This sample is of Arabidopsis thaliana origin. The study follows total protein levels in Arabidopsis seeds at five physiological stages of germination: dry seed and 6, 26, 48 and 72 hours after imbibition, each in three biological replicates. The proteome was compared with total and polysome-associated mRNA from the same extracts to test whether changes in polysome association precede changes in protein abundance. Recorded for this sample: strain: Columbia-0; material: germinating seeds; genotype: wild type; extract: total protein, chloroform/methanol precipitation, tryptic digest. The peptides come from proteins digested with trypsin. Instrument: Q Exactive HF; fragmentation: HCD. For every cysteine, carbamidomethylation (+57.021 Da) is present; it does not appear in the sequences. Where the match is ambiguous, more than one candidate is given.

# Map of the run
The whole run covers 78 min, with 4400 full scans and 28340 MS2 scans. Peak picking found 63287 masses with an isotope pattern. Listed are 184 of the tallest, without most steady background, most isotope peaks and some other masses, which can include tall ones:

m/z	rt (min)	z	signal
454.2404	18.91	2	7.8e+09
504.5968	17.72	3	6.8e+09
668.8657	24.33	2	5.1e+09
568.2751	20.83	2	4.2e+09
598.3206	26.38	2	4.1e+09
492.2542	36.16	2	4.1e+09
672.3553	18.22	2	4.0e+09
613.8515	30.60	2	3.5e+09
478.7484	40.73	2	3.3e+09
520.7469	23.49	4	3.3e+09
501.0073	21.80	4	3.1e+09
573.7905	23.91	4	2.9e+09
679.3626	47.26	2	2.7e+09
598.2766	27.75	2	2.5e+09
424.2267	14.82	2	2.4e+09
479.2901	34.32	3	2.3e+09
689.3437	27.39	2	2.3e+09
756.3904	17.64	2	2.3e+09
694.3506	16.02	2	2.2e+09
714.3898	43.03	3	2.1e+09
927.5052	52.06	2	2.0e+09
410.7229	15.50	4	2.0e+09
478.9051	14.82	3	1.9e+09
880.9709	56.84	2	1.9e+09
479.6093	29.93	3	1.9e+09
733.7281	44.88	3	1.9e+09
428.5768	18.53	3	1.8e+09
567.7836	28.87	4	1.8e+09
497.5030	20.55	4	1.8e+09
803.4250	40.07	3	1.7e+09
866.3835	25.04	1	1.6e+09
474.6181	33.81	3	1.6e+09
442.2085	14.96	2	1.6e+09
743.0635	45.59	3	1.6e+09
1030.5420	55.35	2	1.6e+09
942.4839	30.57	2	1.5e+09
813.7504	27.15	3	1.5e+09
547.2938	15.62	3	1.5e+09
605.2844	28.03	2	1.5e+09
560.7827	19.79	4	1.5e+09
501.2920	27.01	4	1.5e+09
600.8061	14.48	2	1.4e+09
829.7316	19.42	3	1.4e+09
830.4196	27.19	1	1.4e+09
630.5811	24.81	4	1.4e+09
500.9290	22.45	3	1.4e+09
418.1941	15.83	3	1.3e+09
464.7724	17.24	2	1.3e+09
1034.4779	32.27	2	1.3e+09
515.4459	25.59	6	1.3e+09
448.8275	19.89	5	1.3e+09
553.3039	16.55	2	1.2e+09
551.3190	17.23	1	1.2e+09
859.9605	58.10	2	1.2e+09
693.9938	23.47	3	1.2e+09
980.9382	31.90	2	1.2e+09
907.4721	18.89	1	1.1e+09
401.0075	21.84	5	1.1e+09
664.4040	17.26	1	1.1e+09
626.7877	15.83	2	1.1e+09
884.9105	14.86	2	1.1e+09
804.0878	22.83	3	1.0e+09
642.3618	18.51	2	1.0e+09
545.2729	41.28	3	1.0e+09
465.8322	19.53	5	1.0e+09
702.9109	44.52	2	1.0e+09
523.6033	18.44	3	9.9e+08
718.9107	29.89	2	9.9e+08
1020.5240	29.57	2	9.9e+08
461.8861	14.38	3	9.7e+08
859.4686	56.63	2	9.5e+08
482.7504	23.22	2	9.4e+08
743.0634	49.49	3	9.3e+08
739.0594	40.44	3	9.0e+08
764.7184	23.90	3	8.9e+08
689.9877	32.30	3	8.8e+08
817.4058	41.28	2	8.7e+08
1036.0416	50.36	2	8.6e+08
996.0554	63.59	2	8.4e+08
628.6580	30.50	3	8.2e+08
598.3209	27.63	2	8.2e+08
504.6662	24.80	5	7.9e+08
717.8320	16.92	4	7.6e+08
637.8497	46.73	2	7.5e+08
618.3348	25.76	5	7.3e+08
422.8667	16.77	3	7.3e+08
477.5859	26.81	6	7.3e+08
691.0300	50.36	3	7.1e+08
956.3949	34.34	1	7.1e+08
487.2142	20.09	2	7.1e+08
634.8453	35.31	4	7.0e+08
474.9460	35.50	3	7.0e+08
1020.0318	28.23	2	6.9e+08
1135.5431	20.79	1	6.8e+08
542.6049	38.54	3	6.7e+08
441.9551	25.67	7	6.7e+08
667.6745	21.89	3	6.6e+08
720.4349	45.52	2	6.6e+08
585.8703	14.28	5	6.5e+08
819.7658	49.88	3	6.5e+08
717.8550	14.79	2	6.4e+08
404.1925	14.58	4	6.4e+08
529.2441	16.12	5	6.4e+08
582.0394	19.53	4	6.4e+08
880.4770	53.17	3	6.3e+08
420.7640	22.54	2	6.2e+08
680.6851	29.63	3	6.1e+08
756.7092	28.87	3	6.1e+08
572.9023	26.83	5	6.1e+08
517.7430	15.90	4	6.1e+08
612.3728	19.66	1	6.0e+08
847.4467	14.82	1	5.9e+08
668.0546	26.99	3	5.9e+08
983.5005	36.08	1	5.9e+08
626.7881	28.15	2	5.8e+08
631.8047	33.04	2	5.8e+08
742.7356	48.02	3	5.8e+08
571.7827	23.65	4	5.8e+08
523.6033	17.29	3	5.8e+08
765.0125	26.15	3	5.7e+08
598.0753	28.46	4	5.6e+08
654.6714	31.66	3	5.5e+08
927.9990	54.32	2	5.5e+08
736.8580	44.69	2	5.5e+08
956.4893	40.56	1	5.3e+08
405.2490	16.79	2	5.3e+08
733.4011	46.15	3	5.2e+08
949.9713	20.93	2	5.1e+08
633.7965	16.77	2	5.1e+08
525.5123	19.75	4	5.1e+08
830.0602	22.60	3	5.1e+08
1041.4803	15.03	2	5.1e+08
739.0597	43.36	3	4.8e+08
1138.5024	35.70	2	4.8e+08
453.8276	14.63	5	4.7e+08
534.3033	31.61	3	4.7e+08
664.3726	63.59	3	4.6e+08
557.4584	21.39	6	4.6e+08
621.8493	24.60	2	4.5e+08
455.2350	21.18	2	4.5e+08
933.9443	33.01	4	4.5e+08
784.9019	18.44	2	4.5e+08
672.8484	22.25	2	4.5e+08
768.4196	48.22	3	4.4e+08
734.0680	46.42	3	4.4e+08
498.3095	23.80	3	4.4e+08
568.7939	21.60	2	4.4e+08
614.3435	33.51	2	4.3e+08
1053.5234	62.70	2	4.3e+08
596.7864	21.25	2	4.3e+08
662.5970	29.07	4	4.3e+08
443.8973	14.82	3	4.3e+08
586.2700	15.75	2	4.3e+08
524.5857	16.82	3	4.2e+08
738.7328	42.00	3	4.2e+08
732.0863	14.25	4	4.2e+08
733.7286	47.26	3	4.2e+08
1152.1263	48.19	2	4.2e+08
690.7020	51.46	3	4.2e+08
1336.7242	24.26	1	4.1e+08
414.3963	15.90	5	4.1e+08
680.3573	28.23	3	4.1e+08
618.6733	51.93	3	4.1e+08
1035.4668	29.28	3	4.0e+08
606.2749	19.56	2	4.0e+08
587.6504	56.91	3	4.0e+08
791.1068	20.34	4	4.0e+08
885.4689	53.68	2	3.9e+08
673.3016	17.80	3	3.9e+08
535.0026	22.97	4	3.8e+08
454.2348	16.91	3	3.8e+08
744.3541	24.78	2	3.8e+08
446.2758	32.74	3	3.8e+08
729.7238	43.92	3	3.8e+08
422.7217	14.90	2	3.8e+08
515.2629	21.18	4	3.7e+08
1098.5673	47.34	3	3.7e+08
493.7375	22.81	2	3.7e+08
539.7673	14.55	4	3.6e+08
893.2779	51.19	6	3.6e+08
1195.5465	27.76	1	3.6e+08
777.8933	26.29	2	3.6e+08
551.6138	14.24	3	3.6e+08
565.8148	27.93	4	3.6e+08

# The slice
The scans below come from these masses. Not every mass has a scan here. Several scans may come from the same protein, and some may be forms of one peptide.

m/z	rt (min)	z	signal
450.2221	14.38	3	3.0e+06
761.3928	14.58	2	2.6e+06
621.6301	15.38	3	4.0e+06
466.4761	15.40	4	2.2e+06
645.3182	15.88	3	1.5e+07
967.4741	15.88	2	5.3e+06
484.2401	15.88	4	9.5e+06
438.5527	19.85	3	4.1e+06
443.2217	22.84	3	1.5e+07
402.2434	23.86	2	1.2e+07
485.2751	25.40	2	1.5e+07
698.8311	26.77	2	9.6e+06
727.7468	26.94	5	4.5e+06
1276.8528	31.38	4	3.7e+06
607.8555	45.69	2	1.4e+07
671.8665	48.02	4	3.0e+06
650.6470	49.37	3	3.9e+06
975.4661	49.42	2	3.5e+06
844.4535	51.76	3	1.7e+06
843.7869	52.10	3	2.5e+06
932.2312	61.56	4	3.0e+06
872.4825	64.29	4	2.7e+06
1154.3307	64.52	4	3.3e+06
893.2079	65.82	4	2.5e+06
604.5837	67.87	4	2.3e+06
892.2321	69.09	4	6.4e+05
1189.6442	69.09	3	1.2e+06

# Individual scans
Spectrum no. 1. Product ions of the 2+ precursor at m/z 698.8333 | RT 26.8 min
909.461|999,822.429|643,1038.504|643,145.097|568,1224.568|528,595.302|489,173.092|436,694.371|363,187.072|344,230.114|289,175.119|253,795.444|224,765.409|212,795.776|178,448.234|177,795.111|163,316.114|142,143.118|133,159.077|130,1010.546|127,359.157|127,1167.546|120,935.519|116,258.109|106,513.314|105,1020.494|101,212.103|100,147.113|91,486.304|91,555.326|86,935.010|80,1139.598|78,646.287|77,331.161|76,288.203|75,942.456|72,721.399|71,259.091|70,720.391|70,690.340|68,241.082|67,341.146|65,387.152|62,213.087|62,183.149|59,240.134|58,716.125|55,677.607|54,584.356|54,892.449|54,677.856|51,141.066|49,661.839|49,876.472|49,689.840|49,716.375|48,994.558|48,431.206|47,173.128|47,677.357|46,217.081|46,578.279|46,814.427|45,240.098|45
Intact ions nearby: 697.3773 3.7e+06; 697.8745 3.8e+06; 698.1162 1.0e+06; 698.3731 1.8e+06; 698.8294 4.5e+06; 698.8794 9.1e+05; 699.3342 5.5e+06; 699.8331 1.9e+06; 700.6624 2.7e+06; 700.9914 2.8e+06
Match: TAGEESGAVFCIR
Certainty: 0.99
From: Subtilisin-like protease SBT1.1 (SBTI1.1, Q84WS0)
Peak assignments:
145.097 a2
159.077 int. GE-28
173.092 b2
175.119 y1
187.072 int. GE
212.103 b3-18
217.081 int. ES
230.114 b3
240.098 int. AGE-18
241.082 int. EE-18
258.109 int. AGE
259.091 int. EE
288.203 y2
316.114 int. GEE
331.161 a4
341.146 b4-18
359.157 b4
387.152 int. AGEE
431.206 y3-17
448.234 y3
578.279 y4-17
595.302 y4
694.371 y5
765.409 y6
822.429 y7
909.461 y8
1020.494 y9-18
1038.504 y9
1167.546 y10
1224.568 y11

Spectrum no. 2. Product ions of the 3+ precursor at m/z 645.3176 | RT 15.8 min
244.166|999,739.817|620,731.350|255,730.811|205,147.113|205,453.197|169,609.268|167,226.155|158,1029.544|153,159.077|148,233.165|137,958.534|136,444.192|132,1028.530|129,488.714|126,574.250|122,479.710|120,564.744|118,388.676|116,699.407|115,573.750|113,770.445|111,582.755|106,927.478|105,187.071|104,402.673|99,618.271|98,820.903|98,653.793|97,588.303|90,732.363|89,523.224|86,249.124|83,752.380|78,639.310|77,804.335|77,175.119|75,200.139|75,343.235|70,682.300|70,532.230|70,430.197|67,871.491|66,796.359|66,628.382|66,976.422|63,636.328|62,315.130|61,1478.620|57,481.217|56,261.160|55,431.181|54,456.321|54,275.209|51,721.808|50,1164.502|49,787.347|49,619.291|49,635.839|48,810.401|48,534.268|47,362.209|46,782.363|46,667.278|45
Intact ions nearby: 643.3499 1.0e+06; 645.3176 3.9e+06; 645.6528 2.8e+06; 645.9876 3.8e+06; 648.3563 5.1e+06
Match: DAQGHGTHTASTAAGDIVPK
Certainty: 0.99
From: Subtilisin-like protease SBT1.1 (SBTI1.1, Q84WS0)
Peak assignments:
147.113 y1
159.077 a2
187.071 b2
226.155 y2-18
244.166 y2
315.130 b3
343.235 y3
402.673 b8(2+)
444.192 b9-18(2+)
453.197 b9(2+)
456.321 y4
479.710 b10-18(2+)
488.714 b10(2+)
523.224 b11-18(2+)
532.230 b11(2+)
573.750 b12-18(2+)
574.250 b12-17(2+)
582.755 b12(2+)
609.268 b13-18(2+)
618.271 b13(2+)
639.310 p-18(3+)
653.793 b14(2+)
667.278 b7
682.300 b15(2+)
699.407 y7
730.811 b16-18(2+)
739.817 b16(2+)
770.445 y8
787.347 b17-18(2+)
796.359 b17(2+)
804.335 b8
810.401 y17(2+)
871.491 y9
976.422 b10
1029.544 y11
1164.502 b12
1478.620 b16

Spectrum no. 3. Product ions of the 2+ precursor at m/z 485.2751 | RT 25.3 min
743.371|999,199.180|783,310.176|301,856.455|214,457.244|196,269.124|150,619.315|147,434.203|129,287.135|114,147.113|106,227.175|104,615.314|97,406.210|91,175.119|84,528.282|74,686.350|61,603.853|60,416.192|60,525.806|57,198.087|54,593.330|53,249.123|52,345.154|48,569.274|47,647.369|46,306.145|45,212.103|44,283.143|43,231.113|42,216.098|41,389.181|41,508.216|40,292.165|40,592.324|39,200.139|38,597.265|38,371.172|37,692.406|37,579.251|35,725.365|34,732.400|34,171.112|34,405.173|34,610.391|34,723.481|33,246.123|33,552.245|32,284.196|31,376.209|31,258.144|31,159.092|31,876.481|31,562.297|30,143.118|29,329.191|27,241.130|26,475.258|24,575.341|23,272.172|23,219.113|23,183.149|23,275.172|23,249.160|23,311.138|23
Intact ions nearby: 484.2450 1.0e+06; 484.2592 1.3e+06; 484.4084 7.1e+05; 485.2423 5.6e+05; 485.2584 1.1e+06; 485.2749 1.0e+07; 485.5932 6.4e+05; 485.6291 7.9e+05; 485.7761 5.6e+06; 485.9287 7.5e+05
Match: IIGASAFYK
Certainty: 0.99
From: Subtilisin-like protease SBT1.1 (SBTI1.1, Q84WS0)
Peak assignments:
143.118 int. IG-28
147.113 y1
171.112 int. IG
198.087 int. GAS-18
199.180 a2
216.098 int. GAS
219.113 int. AF
227.175 b2
283.143 int. FY-28
284.196 b3
287.135 int. GASA
292.165 y2-18
306.145 int. SAF
310.176 y2
311.138 int. FY
457.244 y3
528.282 y4
615.314 y5
686.350 y6
725.365 y7-18
743.371 y7
856.455 y8
Probable second peptide in the scan: AIKPTVLIGSSGVGR, 3+, precursor 485.63. Ions: y1 175.119, y5 475.258, y6 562.297, b6 610.391, y7 619.315, y8 732.400

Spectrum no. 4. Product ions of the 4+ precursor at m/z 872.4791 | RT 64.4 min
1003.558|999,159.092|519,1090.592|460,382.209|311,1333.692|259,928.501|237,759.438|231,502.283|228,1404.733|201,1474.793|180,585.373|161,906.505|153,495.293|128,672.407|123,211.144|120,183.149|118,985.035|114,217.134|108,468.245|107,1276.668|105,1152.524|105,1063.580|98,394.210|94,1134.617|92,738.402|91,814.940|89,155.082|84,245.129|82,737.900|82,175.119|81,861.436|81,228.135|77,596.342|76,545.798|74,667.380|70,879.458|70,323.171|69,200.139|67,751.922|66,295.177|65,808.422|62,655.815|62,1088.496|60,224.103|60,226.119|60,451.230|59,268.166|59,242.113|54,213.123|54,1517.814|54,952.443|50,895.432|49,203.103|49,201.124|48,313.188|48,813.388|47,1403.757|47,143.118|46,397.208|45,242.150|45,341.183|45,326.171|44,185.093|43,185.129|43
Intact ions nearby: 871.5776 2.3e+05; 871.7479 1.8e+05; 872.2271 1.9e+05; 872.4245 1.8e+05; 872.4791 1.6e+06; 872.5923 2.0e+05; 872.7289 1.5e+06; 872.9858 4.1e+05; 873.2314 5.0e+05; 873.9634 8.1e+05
Match: GPSVAGPEIAKPDIAAPGLNILAGWSPFSSPSLLR picked at isotope +1
Certainty: 0.99
From: Subtilisin-like protease SBT1.1 (SBTI1.1, Q84WS0)
Peak assignments:
155.082 b2
159.092 immonium W
175.119 y1
185.093 int. PS
185.129 int. IA
200.139 int. AK
201.124 int. SL
217.134 int. PF-28
224.103 b3-18
226.119 int. AGP
228.135 int. LN
242.113 b3
242.150 int. LAG
245.129 int. PF
268.166 int. PGL
313.188 a4
323.171 b4-18
326.171 int. PDI
341.183 b4
382.209 int. PGLN
394.210 b5-18
397.208 int. GPEI
451.230 b6-18
468.245 int. PDIAA
495.293 int. PGLNI
502.283 y9(2+)
545.798 y10(2+)
585.373 y5
672.407 y6
737.900 b16(2+)
738.402 b16(2+) M+1
759.438 y7
808.422 b9
814.940 b18(2+)
879.458 b10
906.505 y8
928.501 b20(2+)
985.035 b21(2+)
1003.558 y9
1090.592 y10
1276.668 y11
1333.692 y12
1403.757 b15
1404.733 y13
1474.793 b16
1517.814 y14

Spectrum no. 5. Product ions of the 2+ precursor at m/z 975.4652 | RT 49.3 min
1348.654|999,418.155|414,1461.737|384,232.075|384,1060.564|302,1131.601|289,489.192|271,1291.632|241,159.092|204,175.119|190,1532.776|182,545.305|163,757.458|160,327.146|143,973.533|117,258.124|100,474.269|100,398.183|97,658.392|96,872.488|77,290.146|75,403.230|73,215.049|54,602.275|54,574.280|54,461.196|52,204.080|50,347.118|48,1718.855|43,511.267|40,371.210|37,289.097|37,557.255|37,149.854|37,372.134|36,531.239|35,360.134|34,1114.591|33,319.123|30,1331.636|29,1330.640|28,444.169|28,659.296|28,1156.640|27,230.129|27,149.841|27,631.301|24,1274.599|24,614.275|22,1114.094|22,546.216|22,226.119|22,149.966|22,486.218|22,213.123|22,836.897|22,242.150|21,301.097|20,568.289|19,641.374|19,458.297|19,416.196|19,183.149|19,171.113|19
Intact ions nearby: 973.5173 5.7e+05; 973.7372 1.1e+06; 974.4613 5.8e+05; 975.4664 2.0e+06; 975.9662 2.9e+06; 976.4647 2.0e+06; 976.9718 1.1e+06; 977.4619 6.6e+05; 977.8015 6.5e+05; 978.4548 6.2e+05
Match: ACWALGCASTDVIAAIDR
Certainty: 0.99
From: Subtilisin-like protease SBT1.1 (SBTI1.1, Q84WS0)
Peak assignments:
159.092 immonium W
171.113 int. LG
175.119 y1
204.080 a2
230.129 int. WA-28
232.075 b2
242.150 int. ALG
258.124 int. WA
289.097 int. GCA
290.146 y2
319.123 int. CW-28
347.118 int. CW
371.210 int. WAL
403.230 y3
418.155 b3
461.196 a4
474.269 y4
489.192 b4
531.239 int. CWAL
545.305 y5
574.280 a5
602.275 b5
631.301 a6
658.392 y6
659.296 b6
757.458 y7
872.488 y8
973.533 y9
1060.564 y10
1131.601 y11
1274.599 y12-17
1291.632 y12
1330.640 y13-18
1331.636 y13-17
1348.654 y13
1461.737 y14
1532.776 y15
1718.855 y16

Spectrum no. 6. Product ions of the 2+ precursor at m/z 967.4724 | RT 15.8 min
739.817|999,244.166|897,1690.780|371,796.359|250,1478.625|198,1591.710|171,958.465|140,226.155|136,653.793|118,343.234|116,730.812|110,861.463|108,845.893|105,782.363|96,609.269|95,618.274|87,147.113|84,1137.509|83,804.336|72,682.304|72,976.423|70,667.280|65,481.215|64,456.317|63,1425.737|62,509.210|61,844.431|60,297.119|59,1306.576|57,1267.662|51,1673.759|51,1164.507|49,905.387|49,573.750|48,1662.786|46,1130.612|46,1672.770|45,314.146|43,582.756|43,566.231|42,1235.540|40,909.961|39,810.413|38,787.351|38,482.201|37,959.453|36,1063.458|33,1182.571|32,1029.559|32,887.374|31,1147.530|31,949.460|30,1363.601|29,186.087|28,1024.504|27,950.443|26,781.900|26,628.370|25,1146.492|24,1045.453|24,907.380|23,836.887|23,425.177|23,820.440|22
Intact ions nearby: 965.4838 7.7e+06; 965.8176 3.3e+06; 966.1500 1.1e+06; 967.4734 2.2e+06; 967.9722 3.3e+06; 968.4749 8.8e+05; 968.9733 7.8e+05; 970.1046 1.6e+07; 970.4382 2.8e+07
The same neutral mass as scan 2, at another charge and at about the same time. The peaks in common include that scan's b16(2+), b17(2+), y1, y2, y3, y4, y11 and y17(2+).
Match: DAQGHGTHTASTAAGDIVPK
Certainty: 0.99
From: Subtilisin-like protease SBT1.1 (SBTI1.1, Q84WS0)
Peak assignments:
147.113 y1
186.087 int. QG
226.155 y2-18
244.166 y2
297.119 b3-18
343.234 y3
456.317 y4
481.215 a5
509.210 b5
566.231 b6
573.750 b12-18(2+)
582.756 b12(2+)
609.269 b13-18(2+)
618.274 b13(2+)
628.370 y6
653.793 b14(2+)
667.280 b7
682.304 b15(2+)
730.812 b16-18(2+)
739.817 b16(2+)
781.900 y16(2+)
787.351 b17-18(2+)
796.359 b17(2+)
804.336 b8
810.413 y17(2+)
836.887 b18-18(2+)
845.893 b18(2+)
887.374 b9-18
905.387 b9
909.961 y19(2+)
958.465 p-18(2+)
976.423 b10
1029.559 y11
1045.453 b11-18
1063.458 b11
1130.612 y12
1146.492 b12-18
1164.507 b12
1235.540 b13
1267.662 y13
1306.576 b14
1363.601 b15
1425.737 y15
1478.625 b16
1591.710 b17
1662.786 a18
1672.770 b18-18
1673.759 b18-17
1690.780 b18

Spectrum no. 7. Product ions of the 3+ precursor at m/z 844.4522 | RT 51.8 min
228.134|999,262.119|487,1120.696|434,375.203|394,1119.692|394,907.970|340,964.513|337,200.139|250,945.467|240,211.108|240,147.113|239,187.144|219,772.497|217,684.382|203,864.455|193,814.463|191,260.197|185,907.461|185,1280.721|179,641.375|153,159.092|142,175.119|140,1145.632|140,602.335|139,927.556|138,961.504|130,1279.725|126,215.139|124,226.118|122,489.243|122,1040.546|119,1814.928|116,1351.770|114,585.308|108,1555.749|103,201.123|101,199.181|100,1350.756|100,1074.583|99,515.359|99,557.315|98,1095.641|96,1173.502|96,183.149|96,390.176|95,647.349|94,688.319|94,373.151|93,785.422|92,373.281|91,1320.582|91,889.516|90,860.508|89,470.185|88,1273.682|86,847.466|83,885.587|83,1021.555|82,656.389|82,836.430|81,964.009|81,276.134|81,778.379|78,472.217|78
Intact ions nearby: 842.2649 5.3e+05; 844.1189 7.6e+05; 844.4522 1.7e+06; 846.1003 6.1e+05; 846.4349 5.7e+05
Match: VQFNIISGTSMACPHISGIAALIK picked at isotope +3
Certainty: 0.99
From: Subtilisin-like protease SBT1.1 (SBTI1.1, Q84WS0)
Peak assignments:
147.113 y1
187.144 y3(2+)
200.139 a2
201.123 int. IS
211.108 b2-17
228.134 b2
260.197 y2
262.119 int. FN
276.134 int. QF
373.281 y3
375.203 b3
390.176 int. QFN
472.217 b4-17
489.243 b4
515.359 y5
585.308 b5-17
602.335 b5
772.497 y8
785.422 b7-17
885.587 y9
907.461 y18(2+)
907.970 y18(2+) M+1
964.009 y19(2+)
964.513 y19(2+) M+1
1119.692 y11
1120.696 y11 M+1
1279.725 y12
1280.721 y12 M+1
1350.756 y13
1351.770 y13 M+1

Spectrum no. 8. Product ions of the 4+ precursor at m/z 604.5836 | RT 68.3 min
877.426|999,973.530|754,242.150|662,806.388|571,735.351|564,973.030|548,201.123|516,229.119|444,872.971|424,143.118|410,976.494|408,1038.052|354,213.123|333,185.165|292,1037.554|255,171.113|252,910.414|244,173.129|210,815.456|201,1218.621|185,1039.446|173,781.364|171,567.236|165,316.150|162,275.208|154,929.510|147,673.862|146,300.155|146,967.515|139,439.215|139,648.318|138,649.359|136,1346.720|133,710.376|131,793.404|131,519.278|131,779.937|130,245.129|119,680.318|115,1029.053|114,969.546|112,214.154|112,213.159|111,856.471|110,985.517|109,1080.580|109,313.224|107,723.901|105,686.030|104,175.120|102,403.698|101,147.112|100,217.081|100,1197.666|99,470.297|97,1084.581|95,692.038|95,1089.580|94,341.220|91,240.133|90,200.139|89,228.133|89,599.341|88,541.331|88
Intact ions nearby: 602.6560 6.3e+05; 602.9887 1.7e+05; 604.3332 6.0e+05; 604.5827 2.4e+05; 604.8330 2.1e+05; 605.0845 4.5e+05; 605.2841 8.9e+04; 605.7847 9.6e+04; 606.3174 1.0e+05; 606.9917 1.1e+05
Match: AGIVESLDALVKELVAASEDEKK picked at isotope +1
Certainty: 0.99
From: Protein disulfide-isomerase like 2-1 (PDIL2-1, O22263)
Peak assignments:
143.118 int. GI-28
147.112 y1
171.113 int. GI
173.129 int. SL-28
185.165 int. IV-28
201.123 int. SL
213.159 int. IV
214.154 a3
217.081 int. ES
229.119 int. VE
242.150 b3
275.208 y2
300.155 int. LDA
313.224 a4
316.150 y5-17(2+)
341.220 b4
403.698 y7(2+)
439.215 y8(2+)
470.297 int. LVKE
519.278 y4
648.318 y5
673.862 y12(2+)
692.038 y19(3+)
735.351 y6
779.937 y14(2+)
806.388 y7
815.456 y15(2+)
872.971 y16(2+)
877.426 y8
929.510 y17(2+)
973.030 y18(2+)
973.530 y18(2+) M+1
976.494 y9
1037.554 y19(2+)
1038.052 y19(2+) M+1
1089.580 y10
1218.621 y11
1346.720 y12

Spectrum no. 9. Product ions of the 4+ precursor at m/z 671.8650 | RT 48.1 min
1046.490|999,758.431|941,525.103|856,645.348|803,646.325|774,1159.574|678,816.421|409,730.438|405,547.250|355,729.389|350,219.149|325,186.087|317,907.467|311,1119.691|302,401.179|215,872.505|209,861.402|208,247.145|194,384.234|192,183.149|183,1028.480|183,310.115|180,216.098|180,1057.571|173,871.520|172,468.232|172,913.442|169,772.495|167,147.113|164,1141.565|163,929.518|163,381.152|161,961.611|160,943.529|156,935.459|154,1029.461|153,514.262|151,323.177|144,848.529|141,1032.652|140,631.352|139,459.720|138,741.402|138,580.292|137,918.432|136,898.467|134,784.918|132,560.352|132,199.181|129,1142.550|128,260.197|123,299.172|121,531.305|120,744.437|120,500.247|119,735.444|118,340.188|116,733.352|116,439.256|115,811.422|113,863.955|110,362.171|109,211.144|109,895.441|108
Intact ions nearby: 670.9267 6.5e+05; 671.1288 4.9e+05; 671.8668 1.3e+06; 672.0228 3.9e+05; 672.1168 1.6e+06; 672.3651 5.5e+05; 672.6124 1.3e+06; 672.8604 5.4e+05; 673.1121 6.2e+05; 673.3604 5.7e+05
Match: RVQFNIISGTSMACPHISGIAALIK
Certainty: 0.99
From: Subtilisin-like protease SBT1.1 (SBTI1.1, Q84WS0)
Peak assignments:
147.113 y1
260.197 y2
323.177 b5(2+)
384.234 b3
531.305 b4
560.352 y11(2+)
645.348 b5
730.438 a6
741.402 y14(2+)
758.431 b6
772.495 y8
784.918 y15(2+)
863.955 y17(2+)
871.520 b7
898.467 y18-18(2+)
907.467 y18(2+)
1119.691 y11

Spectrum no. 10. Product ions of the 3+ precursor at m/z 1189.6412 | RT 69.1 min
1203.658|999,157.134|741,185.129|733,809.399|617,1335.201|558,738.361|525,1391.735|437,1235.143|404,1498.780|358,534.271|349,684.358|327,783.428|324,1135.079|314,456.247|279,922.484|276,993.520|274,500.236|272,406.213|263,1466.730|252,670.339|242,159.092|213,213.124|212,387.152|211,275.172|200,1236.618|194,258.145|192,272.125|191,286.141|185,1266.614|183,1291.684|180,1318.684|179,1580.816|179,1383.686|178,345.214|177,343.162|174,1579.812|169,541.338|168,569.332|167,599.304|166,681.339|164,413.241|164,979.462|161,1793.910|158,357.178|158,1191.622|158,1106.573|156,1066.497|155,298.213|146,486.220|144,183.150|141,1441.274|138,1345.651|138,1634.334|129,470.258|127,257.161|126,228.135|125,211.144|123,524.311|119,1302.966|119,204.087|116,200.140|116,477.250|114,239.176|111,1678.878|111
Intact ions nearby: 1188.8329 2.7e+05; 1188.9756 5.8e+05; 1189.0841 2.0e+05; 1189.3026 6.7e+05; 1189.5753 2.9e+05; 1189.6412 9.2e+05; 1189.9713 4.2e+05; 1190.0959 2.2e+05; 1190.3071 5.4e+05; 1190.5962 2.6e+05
Match: AILDGVDVISLSLGGSSRPFYVDPIAIAGFGAMQK picked at isotope +2
Certainty: 0.99
From: Subtilisin-like protease SBT1.1 (SBTI1.1, Q84WS0)
Peak assignments:
157.134 a2
183.150 int. PI-28
185.129 b2
211.144 int. PI
228.135 int. LGG
257.161 y2-18
258.145 y2-17
272.125 int. DGV
275.172 y2
286.141 int. LDG
298.213 b3
387.152 int. DGVD
406.213 y3
413.241 b4
470.258 b5
477.250 y4
534.271 y5
541.338 a6
569.332 b6
681.339 y6
684.358 b7
738.361 y7
783.428 b8
809.399 y8
922.484 y9
993.520 y10
1106.573 y21(2+)
1135.079 y22(2+)
1191.622 y23(2+)
1203.658 y12
1235.143 y24(2+)
1291.684 y25(2+)
1318.684 y13
1335.201 y26(2+)
1391.735 y27(2+)
1441.274 y28(2+)
1498.780 y29(2+)
1580.816 y15
1634.334 y32(2+)

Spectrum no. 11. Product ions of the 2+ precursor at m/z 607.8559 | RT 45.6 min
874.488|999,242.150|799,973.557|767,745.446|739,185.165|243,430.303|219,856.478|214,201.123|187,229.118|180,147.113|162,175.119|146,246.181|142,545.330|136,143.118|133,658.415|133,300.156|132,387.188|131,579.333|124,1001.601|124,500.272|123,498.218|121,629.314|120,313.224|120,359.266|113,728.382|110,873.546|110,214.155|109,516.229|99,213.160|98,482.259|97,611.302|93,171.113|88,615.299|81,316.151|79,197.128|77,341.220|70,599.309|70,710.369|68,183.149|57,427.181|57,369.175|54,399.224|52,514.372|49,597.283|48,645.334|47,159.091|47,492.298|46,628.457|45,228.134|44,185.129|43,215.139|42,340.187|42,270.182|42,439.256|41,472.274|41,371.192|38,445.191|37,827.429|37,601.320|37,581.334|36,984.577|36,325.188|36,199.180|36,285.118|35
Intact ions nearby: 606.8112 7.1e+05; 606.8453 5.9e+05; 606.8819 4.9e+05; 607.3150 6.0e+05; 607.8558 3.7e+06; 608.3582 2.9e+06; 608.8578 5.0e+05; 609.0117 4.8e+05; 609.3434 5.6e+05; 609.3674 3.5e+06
Match: AGIVESLDALVK
Certainty: 0.99
From: Protein disulfide-isomerase like 2-1 (PDIL2-1, O22263)
Peak assignments:
143.118 int. GI-28
147.113 y1
171.113 int. GI
185.129 int. AL
185.165 int. IV-28
201.123 int. SL
213.160 int. IV
214.155 a3
229.118 int. VE
242.150 b3
246.181 y2
270.182 int. GIV
300.156 int. LDA
313.224 a4
316.151 int. VES
341.220 b4
359.266 y3
387.188 int. SLDA
399.224 int. GIVE
430.303 y4
445.191 int. ESLD
545.330 y5
658.415 y6
745.446 y7
856.478 y8-18
874.488 y8
973.557 y9

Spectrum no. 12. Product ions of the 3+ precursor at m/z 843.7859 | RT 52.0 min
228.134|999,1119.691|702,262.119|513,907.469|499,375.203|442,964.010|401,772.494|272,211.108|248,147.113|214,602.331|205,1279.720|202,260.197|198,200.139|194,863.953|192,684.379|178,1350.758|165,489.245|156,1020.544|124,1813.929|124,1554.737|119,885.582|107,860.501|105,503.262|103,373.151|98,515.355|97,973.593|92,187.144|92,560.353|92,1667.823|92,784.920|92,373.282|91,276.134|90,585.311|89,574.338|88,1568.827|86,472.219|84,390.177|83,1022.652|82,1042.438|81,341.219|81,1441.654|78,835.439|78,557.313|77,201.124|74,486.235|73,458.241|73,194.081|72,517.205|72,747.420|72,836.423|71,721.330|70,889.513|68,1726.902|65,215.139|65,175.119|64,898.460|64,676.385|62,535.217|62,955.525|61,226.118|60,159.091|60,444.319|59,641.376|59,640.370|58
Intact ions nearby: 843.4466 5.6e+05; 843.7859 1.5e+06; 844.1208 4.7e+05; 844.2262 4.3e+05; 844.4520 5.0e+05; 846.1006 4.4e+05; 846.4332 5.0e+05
Match: VQFNIISGTSMACPHISGIAALIK picked at isotope +1
Certainty: 0.99
From: Subtilisin-like protease SBT1.1 (SBTI1.1, Q84WS0)
Peak assignments:
147.113 y1
187.144 y3(2+)
200.139 a2
201.124 int. IS
211.108 b2-17
228.134 b2
260.197 y2
262.119 int. FN
276.134 int. QF
341.219 int. NII
373.282 y3
375.203 b3
390.177 int. QFN
444.319 y4
472.219 b4-17
489.245 b4
503.262 int. QFNI
515.355 y5
560.353 y11(2+)
574.338 a5
602.331 b5
640.370 y12(2+)
772.494 y8
784.920 y15(2+)
835.439 y16(2+)
863.953 y17(2+)
885.582 y9
898.460 y18-18(2+)
907.469 y18(2+)
964.010 y19(2+)
1119.691 y11
1279.720 y12
1350.758 y13
1568.827 y15
1726.902 y17
1813.929 y18

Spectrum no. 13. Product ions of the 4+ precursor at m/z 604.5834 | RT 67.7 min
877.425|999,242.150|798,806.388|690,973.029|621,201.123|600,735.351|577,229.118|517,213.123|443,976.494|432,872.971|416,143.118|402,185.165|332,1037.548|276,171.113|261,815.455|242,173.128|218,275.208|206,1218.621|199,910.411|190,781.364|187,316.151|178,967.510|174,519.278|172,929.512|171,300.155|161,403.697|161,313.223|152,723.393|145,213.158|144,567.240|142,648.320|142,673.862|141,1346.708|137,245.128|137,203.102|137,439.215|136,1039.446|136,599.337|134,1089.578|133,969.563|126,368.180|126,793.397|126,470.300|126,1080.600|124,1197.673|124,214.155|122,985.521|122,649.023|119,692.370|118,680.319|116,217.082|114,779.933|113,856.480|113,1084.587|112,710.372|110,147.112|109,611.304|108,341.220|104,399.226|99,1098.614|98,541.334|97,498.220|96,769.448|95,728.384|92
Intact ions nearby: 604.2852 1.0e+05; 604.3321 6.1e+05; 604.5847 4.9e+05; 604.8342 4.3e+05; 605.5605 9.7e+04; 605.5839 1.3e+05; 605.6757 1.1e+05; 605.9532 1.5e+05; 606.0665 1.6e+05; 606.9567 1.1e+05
Match: AGIVESLDALVKELVAASEDEKK picked at isotope +1
Certainty: 0.99
From: Protein disulfide-isomerase like 2-1 (PDIL2-1, O22263)
Peak assignments:
143.118 int. GI-28
147.112 y1
171.113 int. GI
173.128 int. SL-28
185.165 int. IV-28
201.123 int. SL
213.158 int. IV
214.155 a3
217.082 int. ES
229.118 int. VE
242.150 b3
275.208 y2
300.155 int. LDA
313.223 a4
316.151 y5-17(2+)
341.220 b4
368.180 y6(2+)
399.226 int. GIVE
403.697 y7(2+)
439.215 y8(2+)
470.300 int. LVKE
519.278 y4
648.320 y5
649.023 y18(3+)
673.862 y12(2+)
723.393 y13(2+)
735.351 y6
769.448 b15(2+)
779.933 y14(2+)
806.388 y7
815.455 y15(2+)
872.971 y16(2+)
877.425 y8
929.512 y17(2+)
973.029 y18(2+)
976.494 y9
1037.548 y19(2+)
1089.578 y10
1218.621 y11
1346.708 y12

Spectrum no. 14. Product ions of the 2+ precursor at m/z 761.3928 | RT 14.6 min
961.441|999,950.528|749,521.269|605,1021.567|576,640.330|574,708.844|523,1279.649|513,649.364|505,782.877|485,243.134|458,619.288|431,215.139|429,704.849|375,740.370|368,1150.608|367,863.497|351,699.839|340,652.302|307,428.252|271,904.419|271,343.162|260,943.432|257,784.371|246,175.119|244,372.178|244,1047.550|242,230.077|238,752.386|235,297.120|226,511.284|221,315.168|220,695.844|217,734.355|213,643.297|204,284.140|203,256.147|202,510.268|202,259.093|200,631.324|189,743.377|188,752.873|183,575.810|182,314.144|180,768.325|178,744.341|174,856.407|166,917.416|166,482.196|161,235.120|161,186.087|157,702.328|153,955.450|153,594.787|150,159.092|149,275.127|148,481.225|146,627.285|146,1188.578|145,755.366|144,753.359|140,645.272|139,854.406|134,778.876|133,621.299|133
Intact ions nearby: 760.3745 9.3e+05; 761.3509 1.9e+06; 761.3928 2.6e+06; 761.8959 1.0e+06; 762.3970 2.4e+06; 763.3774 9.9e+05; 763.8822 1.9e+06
Match: IEEEASTLKGSTTR
Certainty: 0.99
From: Protein disulfide-isomerase like 2-1 (PDIL2-1, O22263)
Peak assignments:
175.119 y1
215.139 a2
243.134 b2
259.093 int. EE
372.178 b3
511.284 y10(2+)
521.269 y5
575.810 y11(2+)
631.324 y12-18(2+)
640.330 y12(2+)
649.364 y6
695.844 y13-18(2+)
704.849 y13(2+)
752.386 p-18(2+)
752.873 p-17(2+)
863.497 y8
950.528 y9
1021.567 y10
1150.608 y11
1279.649 y12

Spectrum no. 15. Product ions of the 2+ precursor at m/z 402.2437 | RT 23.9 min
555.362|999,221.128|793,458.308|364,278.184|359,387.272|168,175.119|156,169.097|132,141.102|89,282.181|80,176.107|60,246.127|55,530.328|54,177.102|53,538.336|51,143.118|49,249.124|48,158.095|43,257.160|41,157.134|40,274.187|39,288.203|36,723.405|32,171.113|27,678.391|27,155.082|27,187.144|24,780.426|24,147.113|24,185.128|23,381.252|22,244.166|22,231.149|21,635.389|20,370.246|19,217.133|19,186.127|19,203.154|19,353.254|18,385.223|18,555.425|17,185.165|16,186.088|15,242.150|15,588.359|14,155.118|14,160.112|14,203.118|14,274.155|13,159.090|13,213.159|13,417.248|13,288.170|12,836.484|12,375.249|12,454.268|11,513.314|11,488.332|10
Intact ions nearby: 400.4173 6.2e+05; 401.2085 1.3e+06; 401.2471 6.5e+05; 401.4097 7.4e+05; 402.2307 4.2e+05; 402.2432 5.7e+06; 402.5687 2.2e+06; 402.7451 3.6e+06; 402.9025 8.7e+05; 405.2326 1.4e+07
Match: TFPAIVR
Certainty: 0.99
From: Subtilisin-like protease SBT1.1 (SBTI1.1, Q84WS0)
Peak assignments:
141.102 int. PA-28
157.134 int. AI-28
158.095 y1-17
169.097 int. PA
175.119 y1
185.128 int. AI
185.165 int. IV-28
213.159 int. IV
221.128 a2
249.124 b2
257.160 y2-17
274.187 y2
278.184 y5(2+)
282.181 int. PAI
370.246 y3-17
381.252 int. PAIV
387.272 y3
458.308 y4
538.336 y5-17
555.362 y5

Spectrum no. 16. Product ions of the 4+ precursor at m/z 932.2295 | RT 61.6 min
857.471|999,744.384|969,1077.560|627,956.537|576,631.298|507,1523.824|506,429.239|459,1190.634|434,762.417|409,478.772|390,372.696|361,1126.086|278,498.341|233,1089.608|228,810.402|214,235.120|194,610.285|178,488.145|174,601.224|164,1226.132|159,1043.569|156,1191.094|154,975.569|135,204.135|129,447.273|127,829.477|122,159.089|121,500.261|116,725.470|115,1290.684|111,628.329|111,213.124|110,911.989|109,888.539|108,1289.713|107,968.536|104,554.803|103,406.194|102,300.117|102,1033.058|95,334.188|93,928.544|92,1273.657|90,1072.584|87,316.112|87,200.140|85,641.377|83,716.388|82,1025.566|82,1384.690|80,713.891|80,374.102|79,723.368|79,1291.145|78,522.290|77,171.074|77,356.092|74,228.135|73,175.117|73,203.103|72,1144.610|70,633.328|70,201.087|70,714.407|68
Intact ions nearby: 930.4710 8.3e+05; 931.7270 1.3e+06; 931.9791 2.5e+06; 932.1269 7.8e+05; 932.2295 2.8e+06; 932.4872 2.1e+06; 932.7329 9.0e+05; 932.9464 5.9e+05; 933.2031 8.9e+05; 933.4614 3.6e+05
Match: RSGGAAMLLVSTEAEGEELLADPHVLPAVSLGFSDGK picked at isotope +2
Certainty: 0.99
From: Subtilisin-like protease SBT1.1 (SBTI1.1, Q84WS0)
Peak assignments:
201.087 int. EA
204.135 y2
235.120 int. PH
316.112 int. EGE
334.188 int. PHV
372.696 b8(2+)
406.194 y4
429.239 b9(2+)
447.273 int. PHVL
478.772 b10(2+)
500.261 b6
522.290 b11(2+)
610.285 y6
628.329 b13-18(2+)
631.298 b7
713.891 y14(2+)
716.388 a8
723.368 y7
744.384 b8
762.417 y15(2+)
810.402 y8
829.477 a9
857.471 b9
911.989 y18(2+)
928.544 a10
956.537 b10
968.536 y19(2+)
1025.566 b11-18
1033.058 y20(2+)
1043.569 b11
1077.560 y11
1126.086 y22(2+)
1144.610 b12
1190.634 y12
1226.132 y24(2+)
1273.657 b13
1289.713 y13
1384.690 y27(2+)
1523.824 y15

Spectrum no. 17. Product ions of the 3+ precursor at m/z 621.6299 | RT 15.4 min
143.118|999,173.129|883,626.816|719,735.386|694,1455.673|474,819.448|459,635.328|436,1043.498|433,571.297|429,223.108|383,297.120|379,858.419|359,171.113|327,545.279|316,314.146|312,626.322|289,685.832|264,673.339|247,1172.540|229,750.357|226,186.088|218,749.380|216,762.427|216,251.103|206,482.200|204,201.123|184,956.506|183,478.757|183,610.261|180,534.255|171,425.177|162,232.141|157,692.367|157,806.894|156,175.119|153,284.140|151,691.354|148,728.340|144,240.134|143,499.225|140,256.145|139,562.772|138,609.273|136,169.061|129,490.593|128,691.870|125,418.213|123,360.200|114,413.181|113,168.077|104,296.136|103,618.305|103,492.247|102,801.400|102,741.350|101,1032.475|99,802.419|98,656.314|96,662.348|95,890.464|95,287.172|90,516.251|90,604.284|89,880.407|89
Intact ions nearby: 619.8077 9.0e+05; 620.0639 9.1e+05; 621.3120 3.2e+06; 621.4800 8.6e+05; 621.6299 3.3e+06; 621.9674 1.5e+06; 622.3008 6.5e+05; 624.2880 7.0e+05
Match: SYIEKGSDYASKETER
Certainty: 0.99
From: Protein disulfide-isomerase like 2-1 (PDIL2-1, O22263)
Peak assignments:
175.119 y1
223.108 a2
251.103 b2
492.247 y8(2+)
534.255 y4
656.314 b12-18(2+)
662.348 y5
685.832 y12(2+)
741.350 y13-18(2+)
749.380 y6
750.357 y13(2+)
806.894 y14(2+)
880.407 b8

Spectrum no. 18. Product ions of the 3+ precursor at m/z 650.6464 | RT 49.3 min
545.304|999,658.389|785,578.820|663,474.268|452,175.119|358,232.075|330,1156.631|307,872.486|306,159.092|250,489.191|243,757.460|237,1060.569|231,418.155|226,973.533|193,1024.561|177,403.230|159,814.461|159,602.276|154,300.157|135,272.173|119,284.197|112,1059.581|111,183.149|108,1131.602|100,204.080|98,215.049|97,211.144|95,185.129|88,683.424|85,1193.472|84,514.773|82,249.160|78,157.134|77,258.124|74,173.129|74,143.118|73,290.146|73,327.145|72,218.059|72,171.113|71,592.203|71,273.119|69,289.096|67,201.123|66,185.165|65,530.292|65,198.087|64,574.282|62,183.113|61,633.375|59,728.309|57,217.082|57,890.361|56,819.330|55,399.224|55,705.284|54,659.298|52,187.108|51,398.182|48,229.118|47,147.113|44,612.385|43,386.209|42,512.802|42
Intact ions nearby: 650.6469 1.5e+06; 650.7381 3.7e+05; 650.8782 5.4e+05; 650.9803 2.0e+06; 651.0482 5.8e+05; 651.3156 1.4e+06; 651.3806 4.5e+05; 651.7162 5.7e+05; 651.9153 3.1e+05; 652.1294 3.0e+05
The same neutral mass as scan 5, at another charge and at about the same time. Shared peaks include scan 5's y4, y5, y6, y7, y8, y9, y10 and y11.
Match: ACWALGCASTDVIAAIDR
Certainty: 0.99
From: Subtilisin-like protease SBT1.1 (SBTI1.1, Q84WS0)
Peak assignments:
143.118 int. LG-28
157.134 int. AL-28
159.092 immonium W
171.113 int. LG
175.119 y1
185.129 int. AL
201.123 int. ID-28
204.080 a2
217.082 int. TD
218.059 int. GC
229.118 int. ID
232.075 b2
258.124 int. WA
273.119 y2-17
284.197 int. VIA
289.096 int. GCA
290.146 y2
300.157 int. AID
399.224 int. DVIA
403.230 y3
418.155 b3
474.268 y4
489.191 b4
545.304 y5
574.282 a5
602.276 b5
658.389 y6
659.298 b6
757.460 y7
819.330 b7
872.486 y8
890.361 b8
973.533 y9
1060.569 y10
1131.602 y11
1193.472 b11

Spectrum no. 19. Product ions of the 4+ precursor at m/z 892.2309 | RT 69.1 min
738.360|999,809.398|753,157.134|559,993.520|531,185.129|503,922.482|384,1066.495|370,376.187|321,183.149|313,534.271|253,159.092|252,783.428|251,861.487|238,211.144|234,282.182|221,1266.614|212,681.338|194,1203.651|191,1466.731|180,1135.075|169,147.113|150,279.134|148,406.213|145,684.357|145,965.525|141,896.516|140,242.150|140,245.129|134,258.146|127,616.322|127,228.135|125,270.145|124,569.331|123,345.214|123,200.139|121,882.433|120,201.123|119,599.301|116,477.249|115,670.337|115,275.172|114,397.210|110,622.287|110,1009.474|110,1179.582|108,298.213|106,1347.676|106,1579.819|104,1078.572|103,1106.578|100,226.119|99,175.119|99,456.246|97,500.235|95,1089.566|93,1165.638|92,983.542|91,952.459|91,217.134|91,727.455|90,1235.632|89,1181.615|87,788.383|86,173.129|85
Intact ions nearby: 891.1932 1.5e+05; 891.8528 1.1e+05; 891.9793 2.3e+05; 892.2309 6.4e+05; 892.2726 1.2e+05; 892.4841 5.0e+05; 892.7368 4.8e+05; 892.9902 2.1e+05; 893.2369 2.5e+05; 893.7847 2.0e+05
Match: AILDGVDVISLSLGGSSRPFYVDPIAIAGFGAMQK picked at isotope +1
Certainty: 0.99
From: Subtilisin-like protease SBT1.1 (SBTI1.1, Q84WS0)
Peak assignments:
147.113 y1
157.134 a2
173.129 int. IS-28
183.149 int. PI-28
185.129 b2
201.123 int. IS
211.144 int. PI
217.134 int. PF-28
228.135 int. LGG
242.150 int. IAG
245.129 int. PF
258.146 y2-17
275.172 y2
282.182 int. PIA
298.213 b3
397.210 int. DPIA
406.213 y3
477.249 y4
534.271 y5
569.331 b6
622.287 int. PFYVD
681.338 y6
684.357 b7
738.360 y7
783.428 b8
809.398 y8
896.516 b9
922.482 y9
965.525 b10-18
983.542 b10
993.520 y10
1135.075 y22(2+)
1165.638 b12-18
1181.615 b23(2+)
1203.651 y12

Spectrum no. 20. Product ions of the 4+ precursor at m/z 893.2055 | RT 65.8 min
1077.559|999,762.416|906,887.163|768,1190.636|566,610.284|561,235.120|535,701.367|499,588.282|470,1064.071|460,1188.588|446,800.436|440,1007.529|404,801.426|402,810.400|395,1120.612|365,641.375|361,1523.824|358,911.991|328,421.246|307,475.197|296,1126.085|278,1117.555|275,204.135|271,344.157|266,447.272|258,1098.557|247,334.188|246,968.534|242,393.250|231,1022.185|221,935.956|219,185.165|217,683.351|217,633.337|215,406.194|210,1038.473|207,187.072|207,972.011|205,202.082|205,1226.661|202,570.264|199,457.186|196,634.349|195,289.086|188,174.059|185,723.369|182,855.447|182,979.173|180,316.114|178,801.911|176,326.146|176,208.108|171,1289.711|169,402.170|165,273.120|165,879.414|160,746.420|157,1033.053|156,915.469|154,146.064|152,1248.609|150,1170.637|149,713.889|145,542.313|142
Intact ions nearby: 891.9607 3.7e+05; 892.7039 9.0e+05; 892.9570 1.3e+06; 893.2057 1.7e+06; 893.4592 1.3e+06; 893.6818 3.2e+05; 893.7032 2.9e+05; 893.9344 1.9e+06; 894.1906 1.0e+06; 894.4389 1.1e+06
Match: SGGAAMLLVSTEAEGEELLADPHVLPAVSLGFSDGK picked at isotope +2
Certainty: 0.99
From: Subtilisin-like protease SBT1.1 (SBTI1.1, Q84WS0)
Peak assignments:
187.072 int. EG
202.082 b3
204.135 y2
235.120 int. PH
273.120 b4
316.114 int. EGE
326.146 b5-18
334.188 int. PHV
344.157 b5
406.194 y4
447.272 int. PHVL
457.186 b6-18
475.197 b6
588.282 b7
610.284 y6
683.351 b8-18
701.367 b8
713.889 y14(2+)
723.369 y7
762.416 y15(2+)
800.436 b9
810.400 y8
855.447 y17(2+)
911.991 y18(2+)
968.534 y19(2+)
1033.053 y20(2+)
1077.559 y11
1117.555 b12
1126.085 y22(2+)
1188.588 b13
1190.636 y12
1289.711 y13
1523.824 y15

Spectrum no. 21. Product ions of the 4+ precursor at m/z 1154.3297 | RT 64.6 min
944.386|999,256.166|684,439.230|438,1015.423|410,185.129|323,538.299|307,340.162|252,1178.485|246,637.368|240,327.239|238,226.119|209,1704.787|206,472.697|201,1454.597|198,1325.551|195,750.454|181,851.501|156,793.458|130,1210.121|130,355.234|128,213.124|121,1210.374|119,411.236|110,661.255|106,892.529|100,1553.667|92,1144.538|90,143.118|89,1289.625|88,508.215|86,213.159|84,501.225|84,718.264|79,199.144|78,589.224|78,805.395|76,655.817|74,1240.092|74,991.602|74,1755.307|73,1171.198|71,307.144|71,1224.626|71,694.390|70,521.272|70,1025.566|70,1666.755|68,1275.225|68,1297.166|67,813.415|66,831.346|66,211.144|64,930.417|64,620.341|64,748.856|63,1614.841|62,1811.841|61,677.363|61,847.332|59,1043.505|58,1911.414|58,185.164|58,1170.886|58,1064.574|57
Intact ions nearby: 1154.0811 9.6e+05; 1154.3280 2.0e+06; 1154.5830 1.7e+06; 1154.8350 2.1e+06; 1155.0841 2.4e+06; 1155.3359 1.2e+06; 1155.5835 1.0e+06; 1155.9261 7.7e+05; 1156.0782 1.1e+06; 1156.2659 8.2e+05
Match: LAAVPQNVVVLTPDNFDEIVLDQNKDVLVEFYAPWCGHCK picked at isotope +1
Certainty: 0.98
From: Protein disulfide-isomerase like 2-1 (PDIL2-1, O22263)
Peak assignments:
185.129 b2
185.164 int. VL-28
199.144 int. VV
213.159 int. VL
226.119 int. PQ
256.166 b3
307.144 y2
327.239 a4
340.162 int. PQN
355.234 b4
439.230 int. VPQN
472.697 y7(2+)
501.225 y4
508.215 y8(2+)
538.299 int. PQNVV
589.224 int. PDNFD
637.368 int. PQNVVV
661.255 y5
677.363 b7-17
694.390 b7
718.264 int. PDNFDE
793.458 b8
847.332 y6
892.529 b9
944.386 y7
991.602 b10
1015.423 y8
1178.485 y9
1240.092 y20(2+)
1289.625 y21(2+)
1325.551 y10
1454.597 y11
1553.667 y12
1666.755 y13
1704.787 y28(2+)
1755.307 y29(2+)
1811.841 y30(2+)

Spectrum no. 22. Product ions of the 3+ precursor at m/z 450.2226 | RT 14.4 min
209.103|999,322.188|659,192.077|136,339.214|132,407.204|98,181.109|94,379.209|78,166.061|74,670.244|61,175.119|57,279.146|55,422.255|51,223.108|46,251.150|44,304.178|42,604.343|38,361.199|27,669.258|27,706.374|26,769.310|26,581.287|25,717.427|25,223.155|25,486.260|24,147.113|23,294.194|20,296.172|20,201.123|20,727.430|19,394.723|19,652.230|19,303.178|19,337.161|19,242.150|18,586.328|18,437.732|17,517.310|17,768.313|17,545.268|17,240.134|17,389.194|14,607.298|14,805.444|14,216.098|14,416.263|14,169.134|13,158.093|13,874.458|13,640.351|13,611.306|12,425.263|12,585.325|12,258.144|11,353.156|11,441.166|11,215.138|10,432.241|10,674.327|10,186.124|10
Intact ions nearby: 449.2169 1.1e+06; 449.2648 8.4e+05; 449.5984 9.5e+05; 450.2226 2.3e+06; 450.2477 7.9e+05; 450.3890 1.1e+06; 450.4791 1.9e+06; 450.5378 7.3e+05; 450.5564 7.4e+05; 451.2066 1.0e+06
Match: SYIEKGSDYASK picked at isotope +1
Certainty: 0.30
From: Protein disulfide-isomerase like 2-1 (PDIL2-1, O22263), if the peptide is right
Peak assignments:
147.113 y1
223.108 a2
674.327 p(2+)

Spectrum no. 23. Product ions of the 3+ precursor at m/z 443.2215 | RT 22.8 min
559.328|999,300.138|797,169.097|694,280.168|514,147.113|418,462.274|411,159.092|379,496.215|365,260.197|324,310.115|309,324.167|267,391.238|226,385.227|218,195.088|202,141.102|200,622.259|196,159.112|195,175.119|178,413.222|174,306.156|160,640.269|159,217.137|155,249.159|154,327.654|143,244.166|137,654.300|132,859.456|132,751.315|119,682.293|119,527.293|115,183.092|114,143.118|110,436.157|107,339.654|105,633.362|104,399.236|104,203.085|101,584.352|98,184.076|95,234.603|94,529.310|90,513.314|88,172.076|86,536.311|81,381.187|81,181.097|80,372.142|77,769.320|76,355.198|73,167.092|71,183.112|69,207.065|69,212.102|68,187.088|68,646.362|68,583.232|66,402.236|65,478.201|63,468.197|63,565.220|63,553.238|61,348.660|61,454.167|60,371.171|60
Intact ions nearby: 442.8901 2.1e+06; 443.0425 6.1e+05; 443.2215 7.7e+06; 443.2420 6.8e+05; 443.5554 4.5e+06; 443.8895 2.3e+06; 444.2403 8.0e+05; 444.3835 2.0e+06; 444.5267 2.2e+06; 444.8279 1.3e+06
Match: SVHGDWSPAMIK
Certainty: 0.99
From: Subtilisin-like protease SBT1.1 (SBTI1.1, Q84WS0)
Peak assignments:
147.113 y1
159.092 immonium W
159.112 a2
167.092 int. HG-28
169.097 b2-18
195.088 int. HG
203.085 int. AM
260.197 y2
280.168 y5(2+)
300.138 int. PAM
306.156 b3-18
310.115 int. HGD
324.167 b3
371.171 int. WSP
381.187 b4
391.238 y3
413.222 int. PAMI
462.274 y4
478.201 b5-18
496.215 b5
559.328 y5
646.362 y6
654.300 a6
682.293 b6
751.315 b7-18
769.320 b7

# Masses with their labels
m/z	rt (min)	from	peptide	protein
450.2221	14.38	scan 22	SYIEKGSDYASK picked at isotope +1 (only a guess)	PDIL2-1, if the peptide is right
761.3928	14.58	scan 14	IEEEASTLKGSTTR	PDIL2-1
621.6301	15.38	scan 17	SYIEKGSDYASKETER	PDIL2-1
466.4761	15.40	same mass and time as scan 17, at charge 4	SYIEKGSDYASKETER	PDIL2-1
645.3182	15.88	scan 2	DAQGHGTHTASTAAGDIVPK	SBTI1.1
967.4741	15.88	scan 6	DAQGHGTHTASTAAGDIVPK	SBTI1.1
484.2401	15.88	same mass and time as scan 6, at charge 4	DAQGHGTHTASTAAGDIVPK	SBTI1.1
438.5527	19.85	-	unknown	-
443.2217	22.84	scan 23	SVHGDWSPAMIK	SBTI1.1
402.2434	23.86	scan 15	TFPAIVR	SBTI1.1
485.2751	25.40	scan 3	IIGASAFYK	SBTI1.1
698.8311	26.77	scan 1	TAGEESGAVFCIR	SBTI1.1
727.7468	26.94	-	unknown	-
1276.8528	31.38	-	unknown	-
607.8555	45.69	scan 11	AGIVESLDALVK	PDIL2-1
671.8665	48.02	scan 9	RVQFNIISGTSMACPHISGIAALIK	SBTI1.1
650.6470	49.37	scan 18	ACWALGCASTDVIAAIDR	SBTI1.1
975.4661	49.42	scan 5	ACWALGCASTDVIAAIDR	SBTI1.1
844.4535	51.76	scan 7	VQFNIISGTSMACPHISGIAALIK picked at isotope +3	SBTI1.1
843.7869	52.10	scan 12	VQFNIISGTSMACPHISGIAALIK picked at isotope +1	SBTI1.1
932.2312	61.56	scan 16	RSGGAAMLLVSTEAEGEELLADPHVLPAVSLGFSDGK picked at isotope +2	SBTI1.1
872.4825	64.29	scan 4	GPSVAGPEIAKPDIAAPGLNILAGWSPFSSPSLLR picked at isotope +1	SBTI1.1
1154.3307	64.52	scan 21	LAAVPQNVVVLTPDNFDEIVLDQNKDVLVEFYAPWCGHCK picked at isotope +1	PDIL2-1
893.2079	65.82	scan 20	SGGAAMLLVSTEAEGEELLADPHVLPAVSLGFSDGK picked at isotope +2	SBTI1.1
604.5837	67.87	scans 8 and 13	AGIVESLDALVKELVAASEDEKK picked at isotope +1	PDIL2-1
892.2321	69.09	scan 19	AILDGVDVISLSLGGSSRPFYVDPIAIAGFGAMQK picked at isotope +1	SBTI1.1
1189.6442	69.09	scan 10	AILDGVDVISLSLGGSSRPFYVDPIAIAGFGAMQK picked at isotope +2	SBTI1.1

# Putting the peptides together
- Scans 1, 2, 3, 4, 5, 6, 7, 9, 10, 12, 15, 16, 18, 19, 20 and 23: 12 peptides of Subtilisin-like protease SBT1.1 (SBTI1.1, Q84WS0). These scans cover residues 193-201, 221-240, 265-317, 353-359, 387-399, 430-466, 503-537 and 542-578 of its 774 residues.
- Scans 8, 11, 13, 14, 17 and 21: 5 peptides of Protein disulfide-isomerase like 2-1 (PDIL2-1, O22263). These scans cover residues 136-175, 263-285, 291-304 and 315-330 of its 361 residues. Scan 22 may belong here too.